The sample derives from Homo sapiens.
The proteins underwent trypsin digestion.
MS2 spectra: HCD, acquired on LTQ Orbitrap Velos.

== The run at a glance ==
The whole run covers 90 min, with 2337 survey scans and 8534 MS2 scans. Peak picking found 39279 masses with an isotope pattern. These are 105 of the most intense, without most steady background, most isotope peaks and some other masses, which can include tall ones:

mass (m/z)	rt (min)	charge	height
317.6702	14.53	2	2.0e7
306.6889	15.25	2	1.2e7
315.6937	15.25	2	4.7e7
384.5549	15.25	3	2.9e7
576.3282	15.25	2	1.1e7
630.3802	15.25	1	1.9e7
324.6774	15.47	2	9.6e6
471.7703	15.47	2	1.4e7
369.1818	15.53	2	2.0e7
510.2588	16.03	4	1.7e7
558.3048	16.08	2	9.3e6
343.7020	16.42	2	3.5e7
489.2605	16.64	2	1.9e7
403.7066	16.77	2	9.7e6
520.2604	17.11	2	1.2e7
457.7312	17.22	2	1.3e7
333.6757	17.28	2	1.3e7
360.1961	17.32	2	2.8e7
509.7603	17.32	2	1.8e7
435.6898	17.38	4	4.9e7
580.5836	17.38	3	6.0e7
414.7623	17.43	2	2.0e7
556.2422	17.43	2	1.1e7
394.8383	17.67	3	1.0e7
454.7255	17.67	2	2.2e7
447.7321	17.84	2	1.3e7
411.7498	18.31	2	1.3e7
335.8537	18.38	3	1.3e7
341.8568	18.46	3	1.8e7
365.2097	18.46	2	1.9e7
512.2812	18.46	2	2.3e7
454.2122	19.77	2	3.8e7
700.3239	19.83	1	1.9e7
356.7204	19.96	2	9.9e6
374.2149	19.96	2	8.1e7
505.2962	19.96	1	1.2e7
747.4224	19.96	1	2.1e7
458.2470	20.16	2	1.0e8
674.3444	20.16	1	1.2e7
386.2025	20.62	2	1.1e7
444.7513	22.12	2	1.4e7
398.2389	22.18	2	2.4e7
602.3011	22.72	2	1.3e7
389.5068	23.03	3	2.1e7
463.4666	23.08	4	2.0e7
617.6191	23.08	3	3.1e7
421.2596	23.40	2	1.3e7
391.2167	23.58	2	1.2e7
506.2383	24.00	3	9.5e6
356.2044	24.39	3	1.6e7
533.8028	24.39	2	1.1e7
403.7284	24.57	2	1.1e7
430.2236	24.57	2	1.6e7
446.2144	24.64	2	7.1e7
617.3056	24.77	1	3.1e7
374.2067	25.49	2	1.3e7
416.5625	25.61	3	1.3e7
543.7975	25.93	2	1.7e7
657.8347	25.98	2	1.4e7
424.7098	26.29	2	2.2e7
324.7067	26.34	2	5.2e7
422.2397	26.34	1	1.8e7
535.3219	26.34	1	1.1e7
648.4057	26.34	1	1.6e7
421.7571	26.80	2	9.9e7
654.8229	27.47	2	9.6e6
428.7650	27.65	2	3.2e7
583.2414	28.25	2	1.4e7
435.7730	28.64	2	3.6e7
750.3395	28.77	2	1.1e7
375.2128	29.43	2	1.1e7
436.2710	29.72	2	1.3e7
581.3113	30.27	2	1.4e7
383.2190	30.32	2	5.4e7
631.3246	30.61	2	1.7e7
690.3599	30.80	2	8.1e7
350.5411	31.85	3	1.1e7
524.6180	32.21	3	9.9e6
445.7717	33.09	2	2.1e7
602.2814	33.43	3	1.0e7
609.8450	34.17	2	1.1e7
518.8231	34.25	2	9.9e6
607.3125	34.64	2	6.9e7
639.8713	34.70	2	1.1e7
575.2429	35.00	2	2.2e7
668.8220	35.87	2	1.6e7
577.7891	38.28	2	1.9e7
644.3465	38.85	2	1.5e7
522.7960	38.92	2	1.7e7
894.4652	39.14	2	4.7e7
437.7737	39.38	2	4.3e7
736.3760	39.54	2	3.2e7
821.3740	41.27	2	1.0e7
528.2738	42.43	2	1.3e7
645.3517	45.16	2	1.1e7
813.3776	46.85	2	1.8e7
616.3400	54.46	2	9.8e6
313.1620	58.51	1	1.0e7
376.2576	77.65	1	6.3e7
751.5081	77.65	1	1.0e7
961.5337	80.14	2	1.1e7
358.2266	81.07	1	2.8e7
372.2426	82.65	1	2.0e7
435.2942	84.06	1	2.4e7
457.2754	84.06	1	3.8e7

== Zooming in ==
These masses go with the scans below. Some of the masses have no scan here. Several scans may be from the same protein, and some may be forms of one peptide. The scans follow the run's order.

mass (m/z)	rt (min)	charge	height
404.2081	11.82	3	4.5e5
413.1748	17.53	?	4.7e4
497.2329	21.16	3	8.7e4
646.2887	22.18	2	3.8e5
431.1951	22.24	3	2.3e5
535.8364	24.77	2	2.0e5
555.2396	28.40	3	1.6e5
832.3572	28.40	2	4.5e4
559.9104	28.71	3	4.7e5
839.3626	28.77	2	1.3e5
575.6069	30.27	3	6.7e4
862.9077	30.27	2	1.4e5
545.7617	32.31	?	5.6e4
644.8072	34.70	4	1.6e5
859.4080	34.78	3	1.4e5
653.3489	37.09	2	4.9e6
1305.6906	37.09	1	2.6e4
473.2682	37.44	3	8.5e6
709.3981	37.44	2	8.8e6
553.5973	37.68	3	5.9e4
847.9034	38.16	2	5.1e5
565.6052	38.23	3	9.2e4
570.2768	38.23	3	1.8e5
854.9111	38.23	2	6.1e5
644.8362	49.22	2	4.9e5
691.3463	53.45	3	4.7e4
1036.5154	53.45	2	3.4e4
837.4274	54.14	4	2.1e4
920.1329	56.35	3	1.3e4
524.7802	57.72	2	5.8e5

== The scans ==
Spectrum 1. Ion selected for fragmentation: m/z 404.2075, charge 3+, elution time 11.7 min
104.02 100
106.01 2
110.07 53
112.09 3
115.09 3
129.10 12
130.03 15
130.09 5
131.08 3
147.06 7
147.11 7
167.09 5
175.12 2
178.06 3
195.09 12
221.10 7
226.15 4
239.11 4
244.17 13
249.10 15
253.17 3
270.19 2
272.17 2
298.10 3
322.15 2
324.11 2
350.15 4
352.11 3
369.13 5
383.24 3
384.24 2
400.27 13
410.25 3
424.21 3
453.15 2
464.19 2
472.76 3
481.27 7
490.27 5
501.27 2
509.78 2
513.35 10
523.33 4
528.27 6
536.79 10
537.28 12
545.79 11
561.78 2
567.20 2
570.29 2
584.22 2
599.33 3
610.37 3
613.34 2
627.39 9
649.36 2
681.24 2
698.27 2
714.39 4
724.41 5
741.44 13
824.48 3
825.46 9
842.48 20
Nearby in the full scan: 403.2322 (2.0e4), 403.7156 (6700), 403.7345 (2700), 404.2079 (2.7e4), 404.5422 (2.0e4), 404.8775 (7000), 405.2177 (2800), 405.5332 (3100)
Putative peptide: C[Propionamide]GHTNNLRPK - moderate
Source protein: Ubiquitin-ribosomal protein eL40 fusion protein (UBA52, P62987), if the peptide is right
Annotated peaks: 110.07 immonium H, 112.09 immonium R-17, 129.10 y1-18, 130.09 y1-17, 147.06 a1, 147.11 y1, 167.09 internal GH-28, 195.09 internal GH, 221.10 internal HT-18, 226.15 y2-18, 239.11 internal HT, 244.17 y2, 270.19 internal LR, 369.13 b3, 383.24 y3-17, 384.24 internal NLR, 400.27 y3, 481.27 y8-18^2, 490.27 y8^2, 509.78 y9-18^2, 513.35 y4, 567.20 b5-17, 584.22 b5, 610.37 y5-17, 627.39 y5, 681.24 b6-17, 698.27 b6, 724.41 y6-17, 741.44 y6, 824.48 y7-18, 825.46 y7-17, 842.48 y7

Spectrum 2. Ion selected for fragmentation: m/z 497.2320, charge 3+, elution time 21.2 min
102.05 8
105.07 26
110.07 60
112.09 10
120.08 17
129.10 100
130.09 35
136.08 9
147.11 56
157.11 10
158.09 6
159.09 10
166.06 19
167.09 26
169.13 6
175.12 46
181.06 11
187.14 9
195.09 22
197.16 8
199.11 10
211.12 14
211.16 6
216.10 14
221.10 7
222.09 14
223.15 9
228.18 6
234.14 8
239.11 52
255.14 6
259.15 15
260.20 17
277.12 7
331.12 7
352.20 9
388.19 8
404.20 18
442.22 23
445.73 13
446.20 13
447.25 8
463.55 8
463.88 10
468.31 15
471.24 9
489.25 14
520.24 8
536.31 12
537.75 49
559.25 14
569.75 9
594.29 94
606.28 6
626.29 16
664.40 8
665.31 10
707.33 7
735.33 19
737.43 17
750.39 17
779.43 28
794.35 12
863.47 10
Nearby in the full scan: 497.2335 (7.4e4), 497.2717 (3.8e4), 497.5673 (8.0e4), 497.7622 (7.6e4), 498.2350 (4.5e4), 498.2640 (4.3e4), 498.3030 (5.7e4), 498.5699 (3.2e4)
Putative peptide: THLM[Oxidation]SEEEWRR - very strong
Source protein: Cyclin-dependent kinases regulatory subunit 2 (CKS2, P33552)
Annotated peaks: 102.05 immonium E, 110.07 immonium H, 112.09 immonium R-17, 157.11 y1-18, 158.09 y1-17, 159.09 immonium W, 175.12 y1, 211.12 a2, 221.10 b2-18, 239.11 b2, 259.15 y3^2, 352.20 b3, 388.19 y5^2, 463.55 y10^3, 463.88 y10^3 13C, 537.75 y8-64^2, 569.75 y8^2, 594.29 y9-64^2, 626.29 y9^2

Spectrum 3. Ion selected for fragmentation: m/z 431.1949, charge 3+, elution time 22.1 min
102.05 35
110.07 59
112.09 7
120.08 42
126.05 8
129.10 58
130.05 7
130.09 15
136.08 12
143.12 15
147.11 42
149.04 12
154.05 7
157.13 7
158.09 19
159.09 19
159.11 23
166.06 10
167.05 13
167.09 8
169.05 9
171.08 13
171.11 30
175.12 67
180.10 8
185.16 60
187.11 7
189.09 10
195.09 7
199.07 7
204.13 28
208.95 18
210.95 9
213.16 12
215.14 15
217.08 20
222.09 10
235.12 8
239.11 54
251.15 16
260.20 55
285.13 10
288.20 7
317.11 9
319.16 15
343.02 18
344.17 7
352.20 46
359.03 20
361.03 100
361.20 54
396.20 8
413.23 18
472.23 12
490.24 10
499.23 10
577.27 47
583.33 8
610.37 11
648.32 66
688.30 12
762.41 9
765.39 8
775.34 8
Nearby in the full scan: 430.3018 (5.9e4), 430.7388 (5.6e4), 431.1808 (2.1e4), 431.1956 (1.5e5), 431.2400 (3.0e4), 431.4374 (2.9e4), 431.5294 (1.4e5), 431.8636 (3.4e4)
Putative peptide: THLM[Oxidation]SESEWR - very strong
Source protein: Cyclin-dependent kinases regulatory subunit 1 (CKS1B, P61024)
Annotated peaks: 102.05 immonium E, 110.07 immonium H, 112.09 immonium R-17, 158.09 y1-17, 159.09 immonium W, 175.12 y1, 239.11 b2, 344.17 y2-17, 352.20 b3, 361.20 y2, 472.23 y3-18, 490.24 y3, 499.23 b4, 577.27 y4, 688.30 y5-18, 775.34 y6-18

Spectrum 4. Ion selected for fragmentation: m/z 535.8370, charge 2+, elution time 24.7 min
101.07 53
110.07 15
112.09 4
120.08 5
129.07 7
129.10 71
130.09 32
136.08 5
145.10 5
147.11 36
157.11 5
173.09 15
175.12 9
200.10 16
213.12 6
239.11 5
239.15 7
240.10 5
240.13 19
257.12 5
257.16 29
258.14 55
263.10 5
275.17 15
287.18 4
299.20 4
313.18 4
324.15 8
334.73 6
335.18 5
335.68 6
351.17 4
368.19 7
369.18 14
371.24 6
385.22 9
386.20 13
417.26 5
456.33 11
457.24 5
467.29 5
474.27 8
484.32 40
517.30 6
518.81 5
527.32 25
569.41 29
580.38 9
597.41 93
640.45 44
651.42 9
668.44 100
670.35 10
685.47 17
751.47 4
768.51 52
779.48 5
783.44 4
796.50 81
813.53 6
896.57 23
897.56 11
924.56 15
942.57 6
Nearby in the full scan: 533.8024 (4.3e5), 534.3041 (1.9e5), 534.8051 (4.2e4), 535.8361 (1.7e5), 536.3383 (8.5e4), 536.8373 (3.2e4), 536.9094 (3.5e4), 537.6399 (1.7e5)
Putative peptide: RLTLLAQQK - very strong
Source protein: Long-chain-fatty-acid--CoA ligase 4 (ACSL4, O60488)
Annotated peaks: 101.07 immonium Q, 112.09 immonium R-17, 129.10 y1-18, 130.09 y1-17, 147.11 y1, 200.10 internal AQ, 257.12 internal QQ, 257.16 y2-18, 258.14 y2-17, 275.17 y2, 299.20 b5^2, 313.18 internal LAQ, 334.73 b6^2, 371.24 b3, 385.22 y3-18, 386.20 y3-17, 456.33 a4, 467.29 b4-17, 474.27 y4, 484.32 b4, 527.32 prec-17^2, 569.41 a5, 580.38 b5-17, 597.41 b5, 640.45 a6, 651.42 b6-17, 668.44 b6, 768.51 a7, 779.48 b7-17, 796.50 b7, 896.57 a8, 924.56 b8

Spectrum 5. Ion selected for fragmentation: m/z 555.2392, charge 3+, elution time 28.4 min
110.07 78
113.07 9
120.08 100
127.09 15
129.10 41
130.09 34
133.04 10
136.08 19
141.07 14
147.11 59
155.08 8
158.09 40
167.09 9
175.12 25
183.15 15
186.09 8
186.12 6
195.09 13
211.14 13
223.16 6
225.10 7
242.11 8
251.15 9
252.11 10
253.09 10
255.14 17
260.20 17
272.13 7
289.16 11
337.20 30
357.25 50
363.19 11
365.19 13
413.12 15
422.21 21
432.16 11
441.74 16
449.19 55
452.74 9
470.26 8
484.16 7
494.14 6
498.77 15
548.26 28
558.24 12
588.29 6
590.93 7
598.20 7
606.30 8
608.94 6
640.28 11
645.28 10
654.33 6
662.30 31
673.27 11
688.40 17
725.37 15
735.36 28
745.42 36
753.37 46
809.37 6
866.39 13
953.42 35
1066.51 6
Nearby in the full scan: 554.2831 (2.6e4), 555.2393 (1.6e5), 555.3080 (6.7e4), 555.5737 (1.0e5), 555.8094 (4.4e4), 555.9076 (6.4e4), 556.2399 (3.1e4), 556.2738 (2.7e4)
Putative peptide: NAC[Carbamidomethyl]DHLSGFNVC[Carbamidomethyl]NR - very strong
Source protein: Splicing factor 3B subunit 6 (SF3B6, Q9Y3B4)
Annotated peaks: 110.07 immonium H, 120.08 immonium F, 133.04 immonium C(cam), 158.09 a2, 175.12 y1, 186.09 b2, 225.10 y3^2, 272.13 y2-17, 289.16 y2, 413.12 internal C[Carbamidomethyl]DH, 432.16 y3-17, 449.19 y3, 484.16 internal AC[Carbamidomethyl]DH, 548.26 y4, 598.20 b5, 645.28 y5-17, 662.30 y5, 809.37 y6, 866.39 y7, 953.42 y8, 1066.51 y9
Probable second peptide in the scan: LGGHGPSFPLK/2 at m/z 555.31, with 147.11 y1, 260.20 y2, 357.25 y3, 365.19 b4, 422.21 b5, 606.30 b7, 688.40 y6, 745.42 y7, 753.37 b8

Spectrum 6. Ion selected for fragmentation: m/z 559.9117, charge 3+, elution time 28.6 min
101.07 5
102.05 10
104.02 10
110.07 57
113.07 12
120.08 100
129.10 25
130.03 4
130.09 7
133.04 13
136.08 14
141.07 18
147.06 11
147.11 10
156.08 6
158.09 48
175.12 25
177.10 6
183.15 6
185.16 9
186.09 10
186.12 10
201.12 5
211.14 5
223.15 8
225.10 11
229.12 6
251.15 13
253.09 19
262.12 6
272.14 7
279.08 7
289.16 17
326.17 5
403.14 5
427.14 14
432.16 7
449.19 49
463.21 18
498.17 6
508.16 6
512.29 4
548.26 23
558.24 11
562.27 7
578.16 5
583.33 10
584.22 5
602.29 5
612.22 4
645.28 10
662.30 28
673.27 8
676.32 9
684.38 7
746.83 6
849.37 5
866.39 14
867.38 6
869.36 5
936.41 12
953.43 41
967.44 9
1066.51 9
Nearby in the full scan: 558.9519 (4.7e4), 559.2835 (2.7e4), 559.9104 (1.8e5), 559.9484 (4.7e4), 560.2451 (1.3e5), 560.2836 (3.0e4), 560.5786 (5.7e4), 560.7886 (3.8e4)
Putative peptide: no confident match

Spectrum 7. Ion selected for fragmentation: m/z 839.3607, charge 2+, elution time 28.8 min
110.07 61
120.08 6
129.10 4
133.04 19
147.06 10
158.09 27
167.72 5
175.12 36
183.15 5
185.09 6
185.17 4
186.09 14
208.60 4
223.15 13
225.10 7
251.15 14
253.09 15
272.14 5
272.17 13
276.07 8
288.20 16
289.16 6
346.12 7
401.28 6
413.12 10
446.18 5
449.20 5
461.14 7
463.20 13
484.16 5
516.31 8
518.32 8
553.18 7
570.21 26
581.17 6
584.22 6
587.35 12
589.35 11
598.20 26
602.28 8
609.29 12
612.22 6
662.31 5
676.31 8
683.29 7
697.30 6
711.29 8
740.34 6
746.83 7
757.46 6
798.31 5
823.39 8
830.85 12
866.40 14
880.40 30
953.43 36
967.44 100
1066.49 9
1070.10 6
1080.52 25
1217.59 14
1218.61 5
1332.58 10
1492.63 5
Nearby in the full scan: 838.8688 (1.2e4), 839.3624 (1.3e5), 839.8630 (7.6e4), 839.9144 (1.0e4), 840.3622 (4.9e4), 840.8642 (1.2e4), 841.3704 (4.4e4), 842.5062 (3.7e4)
Compared with scan 5, this peptide measures about 14.01 Da heavier. Shared peaks include scan 5's b2, b5, y1 and y2. Moved by the same mass: scan 5's y3 to 463.20, y5 to 676.31, y6 to 823.39, y7 to 880.40, y8 to 967.44.
Putative peptide: NAC[Carbamidomethyl]DHLSGFNVC[Propionamide]NR - strong
Source protein: Splicing factor 3B subunit 6 (SF3B6, Q9Y3B4)
Annotated peaks: 110.07 immonium H, 120.08 immonium F, 133.04 immonium C(cam), 158.09 a2, 175.12 y1, 186.09 b2, 223.15 internal HL-28, 225.10 internal DH-28, 251.15 internal HL, 253.09 internal DH, 272.14 y2-17, 276.07 internal C[Carbamidomethyl]D, 289.16 y2, 346.12 b3, 413.12 internal C[Carbamidomethyl]DH, 446.18 y3-17, 461.14 b4, 463.20 y3, 484.16 internal AC[Carbamidomethyl]DH, 570.21 a5, 581.17 b5-17, 598.20 b5, 609.29 y10^2, 676.31 y5, 683.29 a6, 711.29 b6, 746.83 y12^2, 798.31 b7, 823.39 y6, 830.85 prec-17^2, 880.40 y7, 967.44 y8, 1080.52 y9, 1217.59 y10, 1492.63 y12

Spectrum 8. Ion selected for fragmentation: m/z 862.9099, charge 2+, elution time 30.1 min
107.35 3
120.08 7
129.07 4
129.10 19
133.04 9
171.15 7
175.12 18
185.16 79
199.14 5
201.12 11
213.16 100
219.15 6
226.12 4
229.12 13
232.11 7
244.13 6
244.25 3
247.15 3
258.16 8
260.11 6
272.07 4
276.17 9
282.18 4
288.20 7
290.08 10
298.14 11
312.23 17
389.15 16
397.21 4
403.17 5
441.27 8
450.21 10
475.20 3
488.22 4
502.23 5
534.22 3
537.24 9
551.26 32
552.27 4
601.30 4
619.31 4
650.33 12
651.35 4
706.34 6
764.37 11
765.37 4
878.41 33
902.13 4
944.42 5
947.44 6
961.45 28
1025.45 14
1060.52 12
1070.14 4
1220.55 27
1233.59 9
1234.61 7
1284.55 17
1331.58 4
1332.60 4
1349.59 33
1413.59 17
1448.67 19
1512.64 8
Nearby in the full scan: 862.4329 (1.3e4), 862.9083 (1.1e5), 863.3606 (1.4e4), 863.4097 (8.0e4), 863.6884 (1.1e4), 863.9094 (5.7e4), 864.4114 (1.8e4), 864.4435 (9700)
Putative peptide: LVVEC[Carbamidomethyl]VM[Oxidation]NNVTC[Propionamide]TR - strong
Source protein: Fatty acid-binding protein 5 (FABP5, Q01469)
Annotated peaks: 133.04 immonium C(cam), 171.15 internal VV-28, 175.12 y1, 185.16 a2, 199.14 internal VV, 201.12 internal VT, 213.16 b2, 229.12 internal VE, 232.11 internal C[Carbamidomethyl]V-28, 258.16 y2-18, 260.11 internal C[Carbamidomethyl]V, 272.07 internal EC[Carbamidomethyl]-18, 276.17 y2, 290.08 internal EC[Carbamidomethyl], 312.23 b3, 389.15 internal VEC[Carbamidomethyl], 441.27 b4, 450.21 y3, 488.22 internal VVEC[Carbamidomethyl], 534.22 y4-17, 551.26 y4, 601.30 b5, 650.33 y5, 764.37 y6, 878.41 y7, 944.42 b8-17, 961.45 b8, 1025.45 y8, 1060.52 y9-64, 1220.55 y10-64, 1284.55 y10, 1349.59 y11-64, 1413.59 y11, 1512.64 y12

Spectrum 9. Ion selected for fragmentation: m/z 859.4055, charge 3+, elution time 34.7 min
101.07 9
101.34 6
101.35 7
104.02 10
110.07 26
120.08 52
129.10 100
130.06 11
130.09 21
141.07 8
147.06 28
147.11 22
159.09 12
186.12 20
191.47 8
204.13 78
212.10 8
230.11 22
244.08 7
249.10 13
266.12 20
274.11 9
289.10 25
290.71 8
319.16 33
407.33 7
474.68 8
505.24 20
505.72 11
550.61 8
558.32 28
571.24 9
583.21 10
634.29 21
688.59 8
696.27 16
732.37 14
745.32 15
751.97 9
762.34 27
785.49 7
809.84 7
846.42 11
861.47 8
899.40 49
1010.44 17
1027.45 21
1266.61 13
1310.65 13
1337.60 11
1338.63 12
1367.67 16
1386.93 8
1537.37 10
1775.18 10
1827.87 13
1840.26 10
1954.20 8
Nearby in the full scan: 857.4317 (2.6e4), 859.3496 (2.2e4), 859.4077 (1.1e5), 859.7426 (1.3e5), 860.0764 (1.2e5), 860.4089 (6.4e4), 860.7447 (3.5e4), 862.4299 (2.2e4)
Putative peptide: KTQTVC[Propionamide]NFTDGALVQHQEWDGK - strong
Source protein: Fatty acid-binding protein 5 (FABP5, Q01469)
Annotated peaks: 101.07 immonium Q, 110.07 immonium H, 120.08 immonium F, 129.10 y1-18, 130.09 y1-17, 147.11 y1, 159.09 immonium W, 186.12 y2-18, 204.13 y2, 212.10 internal TQ-18, 230.11 internal TQ, 266.12 internal QH, 289.10 internal C[Propionamide]N, 319.16 y3, 505.24 y4, 505.72 y8-17^2, 558.32 b5, 634.29 y5, 732.37 b6, 745.32 y6-17, 762.34 y6, 846.42 b7, 899.40 y7, 1010.44 y8-17, 1027.45 y8, 1310.65 y11, 1337.60 b12, 1367.67 y12

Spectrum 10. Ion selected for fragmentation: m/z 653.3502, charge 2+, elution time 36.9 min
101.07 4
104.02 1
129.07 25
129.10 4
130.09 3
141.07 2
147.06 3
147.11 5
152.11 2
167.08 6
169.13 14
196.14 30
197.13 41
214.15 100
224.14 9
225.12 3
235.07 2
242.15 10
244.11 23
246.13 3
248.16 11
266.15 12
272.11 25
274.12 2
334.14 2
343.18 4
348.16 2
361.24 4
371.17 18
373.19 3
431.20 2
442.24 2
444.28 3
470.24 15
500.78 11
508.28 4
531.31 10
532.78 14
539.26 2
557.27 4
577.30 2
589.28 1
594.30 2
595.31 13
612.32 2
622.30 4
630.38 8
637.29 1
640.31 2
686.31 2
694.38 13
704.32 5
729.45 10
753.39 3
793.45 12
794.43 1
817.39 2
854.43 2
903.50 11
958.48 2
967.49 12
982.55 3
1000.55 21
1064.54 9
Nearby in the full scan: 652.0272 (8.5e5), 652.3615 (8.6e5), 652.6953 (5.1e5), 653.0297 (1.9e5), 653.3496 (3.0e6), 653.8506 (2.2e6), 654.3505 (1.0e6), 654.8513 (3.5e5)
Putative peptide: QIPC[Carbamidomethyl]IVSM[Oxidation]LTK - very strong
Source protein: Caspase-3 (CASP3, P42574)
Annotated peaks: 101.07 a1, 129.10 y1-18, 130.09 y1-17, 147.11 y1, 214.15 a2, 224.14 b2-18, 225.12 b2-17, 242.15 b2, 248.16 y2, 334.14 internal VSM[Oxidation], 361.24 y3, 371.17 internal IPC[Carbamidomethyl], 373.19 internal C[Carbamidomethyl]IV, 444.28 y4-64, 470.24 internal PC[Carbamidomethyl]IV, 500.78 y9-64^2, 508.28 y4, 531.31 y5-64, 532.78 y9^2, 557.27 internal PC[Carbamidomethyl]IVS, 577.30 y5-18, 595.31 y5, 612.32 b5, 630.38 y6-64, 694.38 y6, 903.50 y8-64, 967.49 y8, 1000.55 y9-64, 1064.54 y9

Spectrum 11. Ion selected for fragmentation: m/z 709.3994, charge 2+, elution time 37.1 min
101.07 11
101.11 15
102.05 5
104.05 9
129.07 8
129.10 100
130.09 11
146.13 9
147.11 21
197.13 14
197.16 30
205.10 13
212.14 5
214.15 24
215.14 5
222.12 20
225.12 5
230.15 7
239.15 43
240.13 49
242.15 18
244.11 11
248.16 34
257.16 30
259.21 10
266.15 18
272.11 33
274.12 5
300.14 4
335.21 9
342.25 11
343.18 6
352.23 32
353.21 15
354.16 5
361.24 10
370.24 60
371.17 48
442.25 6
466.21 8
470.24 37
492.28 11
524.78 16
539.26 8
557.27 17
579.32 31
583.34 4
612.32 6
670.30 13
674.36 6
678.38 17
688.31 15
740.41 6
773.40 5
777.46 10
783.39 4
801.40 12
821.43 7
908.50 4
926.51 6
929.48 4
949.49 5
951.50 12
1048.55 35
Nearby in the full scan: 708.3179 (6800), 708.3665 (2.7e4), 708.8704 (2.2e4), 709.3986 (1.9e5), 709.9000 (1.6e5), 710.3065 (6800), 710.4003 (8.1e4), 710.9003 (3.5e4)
Against scan 10, the neutral mass is about 112.10 Da heavier. Recurring here: that scan's y1, y2 and y3.
Putative peptide: KQIPC[Carbamidomethyl]IVSMLTK - very strong
Source protein: Caspase-3 (CASP3, P42574)
Annotated peaks: 101.07 immonium Q, 101.11 a1, 104.05 immonium M, 129.10 y1-18, 130.09 y1-17, 147.11 y1, 197.13 internal LT-18, 214.15 internal QI-28, 215.14 internal LT, 230.15 y2-18, 239.15 b2-18, 240.13 b2-17, 242.15 internal QI, 248.16 y2, 257.16 b2, 274.12 internal C[Carbamidomethyl]I, 342.25 a3, 352.23 b3-18, 353.21 b3-17, 361.24 y3, 370.24 b3, 371.17 internal IPC[Carbamidomethyl], 470.24 internal PC[Carbamidomethyl]IV, 492.28 y4, 524.78 y9^2, 557.27 internal PC[Carbamidomethyl]IVS, 579.32 y5, 678.38 y6, 688.31 internal PC[Carbamidomethyl]IVSM, 740.41 b6, 908.50 b8-18, 926.51 b8, 951.50 y8, 1048.55 y9

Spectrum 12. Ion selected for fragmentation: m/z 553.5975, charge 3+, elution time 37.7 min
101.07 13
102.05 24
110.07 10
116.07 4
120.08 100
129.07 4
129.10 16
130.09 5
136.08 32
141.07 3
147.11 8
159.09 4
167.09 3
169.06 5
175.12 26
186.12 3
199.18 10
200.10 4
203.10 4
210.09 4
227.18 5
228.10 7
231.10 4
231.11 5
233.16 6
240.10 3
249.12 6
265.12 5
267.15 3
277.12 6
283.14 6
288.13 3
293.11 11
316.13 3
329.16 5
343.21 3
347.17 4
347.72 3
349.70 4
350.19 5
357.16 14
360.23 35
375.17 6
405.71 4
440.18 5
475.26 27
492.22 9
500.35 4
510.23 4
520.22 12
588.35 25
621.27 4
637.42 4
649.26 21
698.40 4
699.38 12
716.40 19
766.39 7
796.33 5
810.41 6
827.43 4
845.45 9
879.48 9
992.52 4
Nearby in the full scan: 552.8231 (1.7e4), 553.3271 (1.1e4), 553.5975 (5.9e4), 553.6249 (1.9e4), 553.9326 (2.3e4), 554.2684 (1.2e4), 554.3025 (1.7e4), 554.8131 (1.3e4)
Putative peptide: unidentified

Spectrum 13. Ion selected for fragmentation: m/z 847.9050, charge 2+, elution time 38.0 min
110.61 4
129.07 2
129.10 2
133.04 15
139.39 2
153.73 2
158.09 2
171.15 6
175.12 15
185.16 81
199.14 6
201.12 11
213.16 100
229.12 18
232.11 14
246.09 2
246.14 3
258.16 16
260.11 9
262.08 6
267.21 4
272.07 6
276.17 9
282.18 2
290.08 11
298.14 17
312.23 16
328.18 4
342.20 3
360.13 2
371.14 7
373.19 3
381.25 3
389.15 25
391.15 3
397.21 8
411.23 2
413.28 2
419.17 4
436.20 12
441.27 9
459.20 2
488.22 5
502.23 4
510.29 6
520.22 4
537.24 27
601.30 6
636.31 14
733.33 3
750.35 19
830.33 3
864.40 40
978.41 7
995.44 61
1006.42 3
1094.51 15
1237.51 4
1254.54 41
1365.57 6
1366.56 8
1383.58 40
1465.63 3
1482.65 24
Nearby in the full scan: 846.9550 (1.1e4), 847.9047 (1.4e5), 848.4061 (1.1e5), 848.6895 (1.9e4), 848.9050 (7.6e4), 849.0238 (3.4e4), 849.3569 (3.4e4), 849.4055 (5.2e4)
Compared with scan 8, the neutral mass is about 30.01 Da lighter. The peaks in common include scan 8's b2, b3, b4, b5, y1 and y2. Moved by the same mass: scan 8's y8 to 995.44, y10 to 1254.54, y11 to 1383.58, y12 to 1482.65.
Putative peptide: LVVEC[Carbamidomethyl]VMNNVTC[Carbamidomethyl]TR - very strong
Source protein: Fatty acid-binding protein 5 (FABP5, Q01469)
Annotated peaks: 133.04 immonium C(cam), 158.09 y1-17, 171.15 internal VV-28, 175.12 y1, 185.16 a2, 199.14 internal VV, 201.12 internal VT, 213.16 b2, 229.12 internal VE, 232.11 internal C[Carbamidomethyl]V-28, 246.09 internal MN, 258.16 y2-18, 260.11 internal C[Carbamidomethyl]V, 262.08 internal TC[Carbamidomethyl], 272.07 internal EC[Carbamidomethyl]-18, 276.17 y2, 290.08 internal EC[Carbamidomethyl], 312.23 b3, 328.18 internal VVE, 360.13 internal MNN, 371.14 internal VEC[Carbamidomethyl]-18, 389.15 internal VEC[Carbamidomethyl], 391.15 internal C[Carbamidomethyl]VM, 413.28 a4, 419.17 y3-17, 436.20 y3, 441.27 b4, 459.20 internal VMNN, 488.22 internal VVEC[Carbamidomethyl], 537.24 y4, 601.30 b5, 636.31 y5, 733.33 y6-17, 750.35 y6, 864.40 y7, 978.41 y8-17, 995.44 y8, 1094.51 y9, 1237.51 y10-17, 1254.54 y10, 1365.57 y11-18, 1366.56 y11-17, 1383.58 y11, 1465.63 y12-17, 1482.65 y12

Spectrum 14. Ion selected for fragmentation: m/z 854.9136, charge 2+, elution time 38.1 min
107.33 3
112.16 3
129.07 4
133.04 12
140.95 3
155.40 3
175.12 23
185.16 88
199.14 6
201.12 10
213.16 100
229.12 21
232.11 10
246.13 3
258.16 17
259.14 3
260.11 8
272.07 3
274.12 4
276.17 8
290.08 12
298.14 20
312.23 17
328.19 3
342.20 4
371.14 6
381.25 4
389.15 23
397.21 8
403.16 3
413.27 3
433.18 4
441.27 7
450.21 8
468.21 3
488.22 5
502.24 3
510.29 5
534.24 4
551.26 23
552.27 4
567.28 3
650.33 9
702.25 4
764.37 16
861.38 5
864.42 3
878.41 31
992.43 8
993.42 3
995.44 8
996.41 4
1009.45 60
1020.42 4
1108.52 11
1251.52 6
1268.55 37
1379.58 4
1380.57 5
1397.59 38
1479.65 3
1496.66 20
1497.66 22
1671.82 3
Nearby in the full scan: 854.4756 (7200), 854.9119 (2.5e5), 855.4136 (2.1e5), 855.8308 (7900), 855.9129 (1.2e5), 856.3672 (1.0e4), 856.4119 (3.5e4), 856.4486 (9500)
Compared with scan 13, the neutral mass is about 14.02 Da heavier. Shared peaks include scan 13's b2, b3, b4, y1 and y2. Moved by the same mass: scan 13's y3 to 450.21, y4 to 551.26, y5 to 650.33, y6 to 764.37, y7 to 878.41.
Putative peptide: LVVEC[Carbamidomethyl]VMNNVTC[Propionamide]TR - strong
Source protein: Fatty acid-binding protein 5 (FABP5, Q01469)
Annotated peaks: 133.04 immonium C(cam), 175.12 y1, 185.16 a2, 199.14 internal VV, 201.12 internal VT, 213.16 b2, 229.12 internal VE, 232.11 internal C[Carbamidomethyl]V-28, 258.16 y2-18, 260.11 internal C[Carbamidomethyl]V, 272.07 internal EC[Carbamidomethyl]-18, 276.17 y2, 290.08 internal EC[Carbamidomethyl], 312.23 b3, 328.19 internal VVE, 371.14 internal VEC[Carbamidomethyl]-18, 389.15 internal VEC[Carbamidomethyl], 441.27 b4, 450.21 y3, 488.22 internal VVEC[Carbamidomethyl], 534.24 y4-17, 551.26 y4, 650.33 y5, 764.37 y6, 861.38 y7-17, 878.41 y7, 992.43 y8-17, 1009.45 y8, 1108.52 y9, 1251.52 y10-17, 1268.55 y10, 1379.58 y11-18, 1380.57 y11-17, 1397.59 y11, 1496.66 y12, 1497.66 y12 13C

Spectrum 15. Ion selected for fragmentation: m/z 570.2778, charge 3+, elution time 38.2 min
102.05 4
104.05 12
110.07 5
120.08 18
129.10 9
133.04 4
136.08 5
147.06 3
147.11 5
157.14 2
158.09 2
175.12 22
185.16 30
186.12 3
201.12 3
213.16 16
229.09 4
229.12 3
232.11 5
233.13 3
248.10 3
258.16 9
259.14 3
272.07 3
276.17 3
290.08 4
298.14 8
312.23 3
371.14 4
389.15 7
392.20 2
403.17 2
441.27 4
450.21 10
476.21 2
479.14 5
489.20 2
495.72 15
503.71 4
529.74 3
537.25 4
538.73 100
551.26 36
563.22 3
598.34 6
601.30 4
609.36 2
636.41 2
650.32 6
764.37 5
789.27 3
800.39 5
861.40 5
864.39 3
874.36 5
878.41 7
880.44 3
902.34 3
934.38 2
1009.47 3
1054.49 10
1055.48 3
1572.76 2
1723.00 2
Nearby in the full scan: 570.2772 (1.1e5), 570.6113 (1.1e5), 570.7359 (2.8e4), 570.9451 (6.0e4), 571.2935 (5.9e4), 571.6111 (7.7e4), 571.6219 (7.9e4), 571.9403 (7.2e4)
The same neutral mass as scan 14, at another charge and at about the same time. Recurring here: that scan's y1, y2, y3, y4, y5, y6, y7 and y8.
Putative peptide: LVVEC[Carbamidomethyl]VMNNVTC[Propionamide]TR - strong
Source protein: Fatty acid-binding protein 5 (FABP5, Q01469)
Annotated peaks: 102.05 immonium E, 104.05 immonium M, 133.04 immonium C(cam), 158.09 y1-17, 175.12 y1, 185.16 a2, 213.16 b2, 258.16 y2-18, 259.14 y2-17, 276.17 y2, 312.23 b3, 371.14 internal VEC[Carbamidomethyl]-18, 389.15 internal VEC[Carbamidomethyl], 441.27 b4, 450.21 y3, 551.26 y4, 601.30 b5, 650.32 y5, 764.37 y6, 861.40 y7-17, 878.41 y7, 1009.47 y8

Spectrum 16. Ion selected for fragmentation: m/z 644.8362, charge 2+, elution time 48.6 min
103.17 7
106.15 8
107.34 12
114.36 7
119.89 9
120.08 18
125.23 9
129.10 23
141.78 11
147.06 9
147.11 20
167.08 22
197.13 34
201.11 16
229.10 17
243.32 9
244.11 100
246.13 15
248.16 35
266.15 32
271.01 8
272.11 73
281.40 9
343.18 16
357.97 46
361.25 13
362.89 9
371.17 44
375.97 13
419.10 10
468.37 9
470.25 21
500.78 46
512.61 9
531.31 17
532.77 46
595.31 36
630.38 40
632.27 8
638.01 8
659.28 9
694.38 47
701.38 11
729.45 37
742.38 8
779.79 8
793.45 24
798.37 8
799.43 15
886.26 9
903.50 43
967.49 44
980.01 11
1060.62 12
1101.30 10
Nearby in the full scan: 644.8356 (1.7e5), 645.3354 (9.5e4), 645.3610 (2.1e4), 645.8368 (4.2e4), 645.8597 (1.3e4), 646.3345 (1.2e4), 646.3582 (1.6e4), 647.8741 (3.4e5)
Compared with scan 10, this peptide measures about 17.03 Da lighter. Shared peaks include scan 10's y1, y2, y3, y5, y6, y8 and y9^2.
Putative peptide: [Gln->pyro-Glu]-QIPC[Carbamidomethyl]IVSM[Oxidation]LTK - very strong
Source protein: Caspase-3 (CASP3, P42574)
Annotated peaks: 129.10 y1-18, 147.11 y1, 197.13 a2, 248.16 y2, 361.25 y3, 371.17 internal IPC[Carbamidomethyl], 500.78 y9-64^2, 531.31 y5-64, 532.77 y9^2, 595.31 y5, 630.38 y6-64, 694.38 y6, 903.50 y8-64, 967.49 y8

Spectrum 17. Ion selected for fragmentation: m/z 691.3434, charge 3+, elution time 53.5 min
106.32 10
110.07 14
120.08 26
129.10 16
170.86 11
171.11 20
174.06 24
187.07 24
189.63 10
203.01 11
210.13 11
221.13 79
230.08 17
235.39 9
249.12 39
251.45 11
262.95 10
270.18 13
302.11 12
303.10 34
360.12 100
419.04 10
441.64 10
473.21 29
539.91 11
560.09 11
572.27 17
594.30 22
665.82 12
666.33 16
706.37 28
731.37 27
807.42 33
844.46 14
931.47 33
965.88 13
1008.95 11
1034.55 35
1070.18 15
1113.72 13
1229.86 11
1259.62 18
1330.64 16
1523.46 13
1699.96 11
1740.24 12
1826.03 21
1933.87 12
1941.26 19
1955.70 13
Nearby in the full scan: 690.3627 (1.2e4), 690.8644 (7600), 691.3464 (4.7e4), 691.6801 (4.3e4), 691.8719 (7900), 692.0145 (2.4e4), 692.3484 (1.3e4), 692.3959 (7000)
Putative peptide: [Acetyl]-MEGLVVAAGGDVSLHNFSAR - very strong
Source protein: Proteasome assembly chaperone 4 (PSMG4, Q5JS54)
Annotated peaks: 110.07 immonium H, 120.08 immonium F, 174.06 b1, 270.18 internal GLV, 303.10 b2, 360.12 b3, 473.21 b4, 572.27 b5, 594.30 y5, 665.82 y13^2, 666.33 y13^2 13C, 731.37 y6, 931.47 y8, 1259.62 y12, 1330.64 y13

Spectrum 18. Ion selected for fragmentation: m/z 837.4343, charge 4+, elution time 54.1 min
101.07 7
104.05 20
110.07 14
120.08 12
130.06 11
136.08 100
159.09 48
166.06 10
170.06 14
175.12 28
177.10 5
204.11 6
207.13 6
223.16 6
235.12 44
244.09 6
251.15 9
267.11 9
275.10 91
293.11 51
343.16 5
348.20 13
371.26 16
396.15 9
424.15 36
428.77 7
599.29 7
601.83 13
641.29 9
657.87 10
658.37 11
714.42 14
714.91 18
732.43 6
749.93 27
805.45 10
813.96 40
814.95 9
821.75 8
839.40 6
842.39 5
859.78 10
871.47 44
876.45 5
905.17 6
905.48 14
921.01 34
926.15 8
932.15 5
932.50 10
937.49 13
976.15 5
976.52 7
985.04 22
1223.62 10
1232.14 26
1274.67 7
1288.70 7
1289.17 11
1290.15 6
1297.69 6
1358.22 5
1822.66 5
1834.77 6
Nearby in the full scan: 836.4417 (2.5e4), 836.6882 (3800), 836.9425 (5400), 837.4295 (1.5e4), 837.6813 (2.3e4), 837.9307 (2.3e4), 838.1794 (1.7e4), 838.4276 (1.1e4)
Putative peptide: [Acetyl]-SYMLPHLHNGWQVDQAILSEEDRVVVIR - very strong
Source protein: Thioredoxin-like protein 4A (TXNL4A, P83876)
Annotated peaks: 101.07 immonium Q, 104.05 immonium M, 110.07 immonium H, 136.08 immonium Y, 159.09 immonium W, 175.12 y1, 223.16 internal HL-28, 235.12 internal PH, 244.09 internal DQ, 251.15 internal HL, 275.10 b2-18, 293.11 b2, 348.20 internal LPH, 371.26 y6^2, 396.15 a3, 424.15 b3, 428.77 y7^2, 657.87 y11^2, 658.37 y11^2 13C, 714.42 y12^2, 714.91 y12^2 13C, 749.93 y13^2, 805.45 y14-17^2, 813.96 y14^2, 821.75 y21^3, 871.47 y15^2, 921.01 y16^2, 937.49 y24^3, 976.52 y17-17^2, 985.04 y17^2, 1223.62 y21-17^2, 1232.14 y21^2, 1288.70 y22^2, 1297.69 y11-17

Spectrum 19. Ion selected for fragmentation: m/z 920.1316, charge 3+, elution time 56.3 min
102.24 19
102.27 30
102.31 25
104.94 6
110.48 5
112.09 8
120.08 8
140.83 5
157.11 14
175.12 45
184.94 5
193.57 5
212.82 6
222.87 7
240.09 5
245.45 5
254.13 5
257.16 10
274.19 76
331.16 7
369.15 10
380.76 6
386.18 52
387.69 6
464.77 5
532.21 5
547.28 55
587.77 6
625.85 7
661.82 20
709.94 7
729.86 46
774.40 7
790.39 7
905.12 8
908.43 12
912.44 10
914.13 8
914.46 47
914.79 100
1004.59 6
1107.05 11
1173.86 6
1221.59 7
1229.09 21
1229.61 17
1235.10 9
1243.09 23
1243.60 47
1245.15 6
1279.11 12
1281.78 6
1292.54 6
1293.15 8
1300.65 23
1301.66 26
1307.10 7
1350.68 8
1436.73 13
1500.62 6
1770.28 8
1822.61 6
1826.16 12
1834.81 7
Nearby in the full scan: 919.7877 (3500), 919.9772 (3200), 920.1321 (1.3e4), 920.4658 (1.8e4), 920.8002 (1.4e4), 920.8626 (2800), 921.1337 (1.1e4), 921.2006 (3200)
Putative peptide: RNDFQLIGIQDGYLSLLQDSGEVR, carrying a sodium ion in place of a proton (+21.982 Da) at an undetermined site - weak
Source protein: Eukaryotic translation initiation factor 5A-1 (EIF5A, P63241), if the peptide is right
Annotated peaks: 112.09 immonium R-17, 120.08 immonium F, 157.11 y1-18, 175.12 y1, 254.13 b2-17, 257.16 y2-17, 274.19 y2, 331.16 b5^2, 369.15 b3-17, 386.18 b3, 387.69 b6^2, 547.28 y5, 729.86 y13^2, 774.40 b6, 914.13 prec-18^3, 914.46 prec-17^3, 914.79 prec-17^3 13C, 1221.59 y11-17, 1243.09 b22^2, 1243.60 b22^2 13C, 1293.15 y23-17^2, 1300.65 b11, 1301.66 y23^2

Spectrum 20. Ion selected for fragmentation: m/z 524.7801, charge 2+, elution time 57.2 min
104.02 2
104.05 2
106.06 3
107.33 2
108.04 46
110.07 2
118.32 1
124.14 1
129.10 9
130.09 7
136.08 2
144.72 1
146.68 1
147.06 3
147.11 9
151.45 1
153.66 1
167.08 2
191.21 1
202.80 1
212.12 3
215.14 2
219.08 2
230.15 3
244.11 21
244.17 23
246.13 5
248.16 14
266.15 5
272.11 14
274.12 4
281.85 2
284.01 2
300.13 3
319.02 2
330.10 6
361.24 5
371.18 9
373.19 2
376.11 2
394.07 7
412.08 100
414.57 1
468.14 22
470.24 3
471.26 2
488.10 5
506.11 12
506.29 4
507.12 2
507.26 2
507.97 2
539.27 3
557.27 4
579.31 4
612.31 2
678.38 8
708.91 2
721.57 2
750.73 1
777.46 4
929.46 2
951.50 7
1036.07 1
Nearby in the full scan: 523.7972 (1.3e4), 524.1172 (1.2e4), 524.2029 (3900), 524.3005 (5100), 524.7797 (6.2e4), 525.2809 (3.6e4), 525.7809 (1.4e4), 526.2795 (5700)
Relative to scan 11, the neutral mass is about 369.24 Da lighter. The peaks in common include scan 11's y1, y2, y3, y5, y6 and y8. Shifted by that mass: scan 11's b6 to 371.18 (b3 here), b8 to 557.27 (b5 here).
Putative peptide: PC[Carbamidomethyl]IVSMLTK - very strong
Source protein: Caspase-3 (CASP3, P42574)
Annotated peaks: 104.05 immonium M, 129.10 y1-18, 130.09 y1-17, 147.11 y1, 230.15 y2-18, 248.16 y2, 361.24 y3, 371.18 b3, 470.24 b4, 539.27 b5-18, 557.27 b5, 579.31 y5, 678.38 y6, 951.50 y8

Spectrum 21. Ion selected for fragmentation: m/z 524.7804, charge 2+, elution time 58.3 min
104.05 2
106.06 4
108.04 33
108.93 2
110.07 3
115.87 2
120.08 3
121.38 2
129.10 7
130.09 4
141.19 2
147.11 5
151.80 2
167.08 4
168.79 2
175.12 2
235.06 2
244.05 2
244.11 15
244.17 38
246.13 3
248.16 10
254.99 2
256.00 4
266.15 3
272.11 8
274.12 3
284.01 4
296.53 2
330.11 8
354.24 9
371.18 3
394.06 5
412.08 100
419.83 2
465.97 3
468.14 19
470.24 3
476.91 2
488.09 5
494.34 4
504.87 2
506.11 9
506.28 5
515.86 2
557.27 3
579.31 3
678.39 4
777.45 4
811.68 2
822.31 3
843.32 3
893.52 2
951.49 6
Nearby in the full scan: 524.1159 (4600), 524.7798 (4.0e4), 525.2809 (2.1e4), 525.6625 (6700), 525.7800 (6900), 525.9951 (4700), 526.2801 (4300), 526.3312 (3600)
The same precursor as scan 20. The peaks in common include scan 20's b3, b4, b5, y1, y2, y5, y6 and y8.
Putative peptide: PC[Carbamidomethyl]IVSMLTK - moderate
Source protein: Caspase-3 (CASP3, P42574), if the peptide is right
Annotated peaks: 104.05 immonium M, 129.10 y1-18, 130.09 y1-17, 147.11 y1, 248.16 y2, 371.18 b3, 470.24 b4, 557.27 b5, 579.31 y5, 678.39 y6, 951.49 y8

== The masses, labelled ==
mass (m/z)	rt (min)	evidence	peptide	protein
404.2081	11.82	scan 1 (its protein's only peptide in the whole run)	C[Propionamide]GHTNNLRPK (uncertain)	UBA52, if the peptide is right (rests on one peptide)
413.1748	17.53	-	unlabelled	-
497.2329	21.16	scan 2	THLM[Oxidation]SEEEWRR	CKS2
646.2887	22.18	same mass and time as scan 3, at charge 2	THLM[Oxidation]SESEWR	CKS1B
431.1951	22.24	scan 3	THLM[Oxidation]SESEWR	CKS1B
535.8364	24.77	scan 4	RLTLLAQQK	ACSL4
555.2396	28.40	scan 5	NAC[Carbamidomethyl]DHLSGFNVC[Carbamidomethyl]NR	SF3B6
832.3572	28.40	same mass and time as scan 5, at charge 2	NAC[Carbamidomethyl]DHLSGFNVC[Carbamidomethyl]NR	SF3B6
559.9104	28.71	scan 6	unlabelled	-
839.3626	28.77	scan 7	NAC[Carbamidomethyl]DHLSGFNVC[Propionamide]NR	SF3B6
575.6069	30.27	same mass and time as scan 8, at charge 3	LVVEC[Carbamidomethyl]VM[Oxidation]NNVTC[Propionamide]TR	FABP5
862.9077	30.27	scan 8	LVVEC[Carbamidomethyl]VM[Oxidation]NNVTC[Propionamide]TR	FABP5
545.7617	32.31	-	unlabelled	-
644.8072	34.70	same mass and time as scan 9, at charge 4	KTQTVC[Propionamide]NFTDGALVQHQEWDGK	FABP5
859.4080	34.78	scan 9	KTQTVC[Propionamide]NFTDGALVQHQEWDGK	FABP5
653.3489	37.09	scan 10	QIPC[Carbamidomethyl]IVSM[Oxidation]LTK	CASP3
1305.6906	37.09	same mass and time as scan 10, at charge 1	QIPC[Carbamidomethyl]IVSM[Oxidation]LTK	CASP3
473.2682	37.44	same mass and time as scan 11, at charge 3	KQIPC[Carbamidomethyl]IVSMLTK	CASP3
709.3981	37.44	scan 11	KQIPC[Carbamidomethyl]IVSMLTK	CASP3
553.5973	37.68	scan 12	unlabelled	-
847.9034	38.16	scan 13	LVVEC[Carbamidomethyl]VMNNVTC[Carbamidomethyl]TR	FABP5
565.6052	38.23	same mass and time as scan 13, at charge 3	LVVEC[Carbamidomethyl]VMNNVTC[Carbamidomethyl]TR	FABP5
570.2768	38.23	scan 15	LVVEC[Carbamidomethyl]VMNNVTC[Propionamide]TR	FABP5
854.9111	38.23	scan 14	LVVEC[Carbamidomethyl]VMNNVTC[Propionamide]TR	FABP5
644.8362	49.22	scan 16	[Gln->pyro-Glu]-QIPC[Carbamidomethyl]IVSM[Oxidation]LTK	CASP3
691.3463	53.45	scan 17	[Acetyl]-MEGLVVAAGGDVSLHNFSAR	PSMG4
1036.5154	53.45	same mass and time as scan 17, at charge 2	[Acetyl]-MEGLVVAAGGDVSLHNFSAR	PSMG4
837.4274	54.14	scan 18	[Acetyl]-SYMLPHLHNGWQVDQAILSEEDRVVVIR	TXNL4A
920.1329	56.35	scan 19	RNDFQLIGIQDGYLSLLQDSGEVR and a sodium ion in place of a proton (+21.982 Da), position not fixed by the fragments (only a guess)	EIF5A, if the peptide is right
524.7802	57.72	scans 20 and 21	PC[Carbamidomethyl]IVSMLTK	CASP3

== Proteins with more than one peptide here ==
- Scans 8, 9, 13, 14 and 15: 2 peptides of Fatty acid-binding protein 5 (FABP5, Q01469). These scans cover residues 82-103 and 116-129 of its 135 residues.
- Scans 10, 11, 16 and 20: 3 peptides of Caspase-3 (CASP3, P42574). These scans cover residues 260-271 of its 277 residues. Scan 21 may belong here too.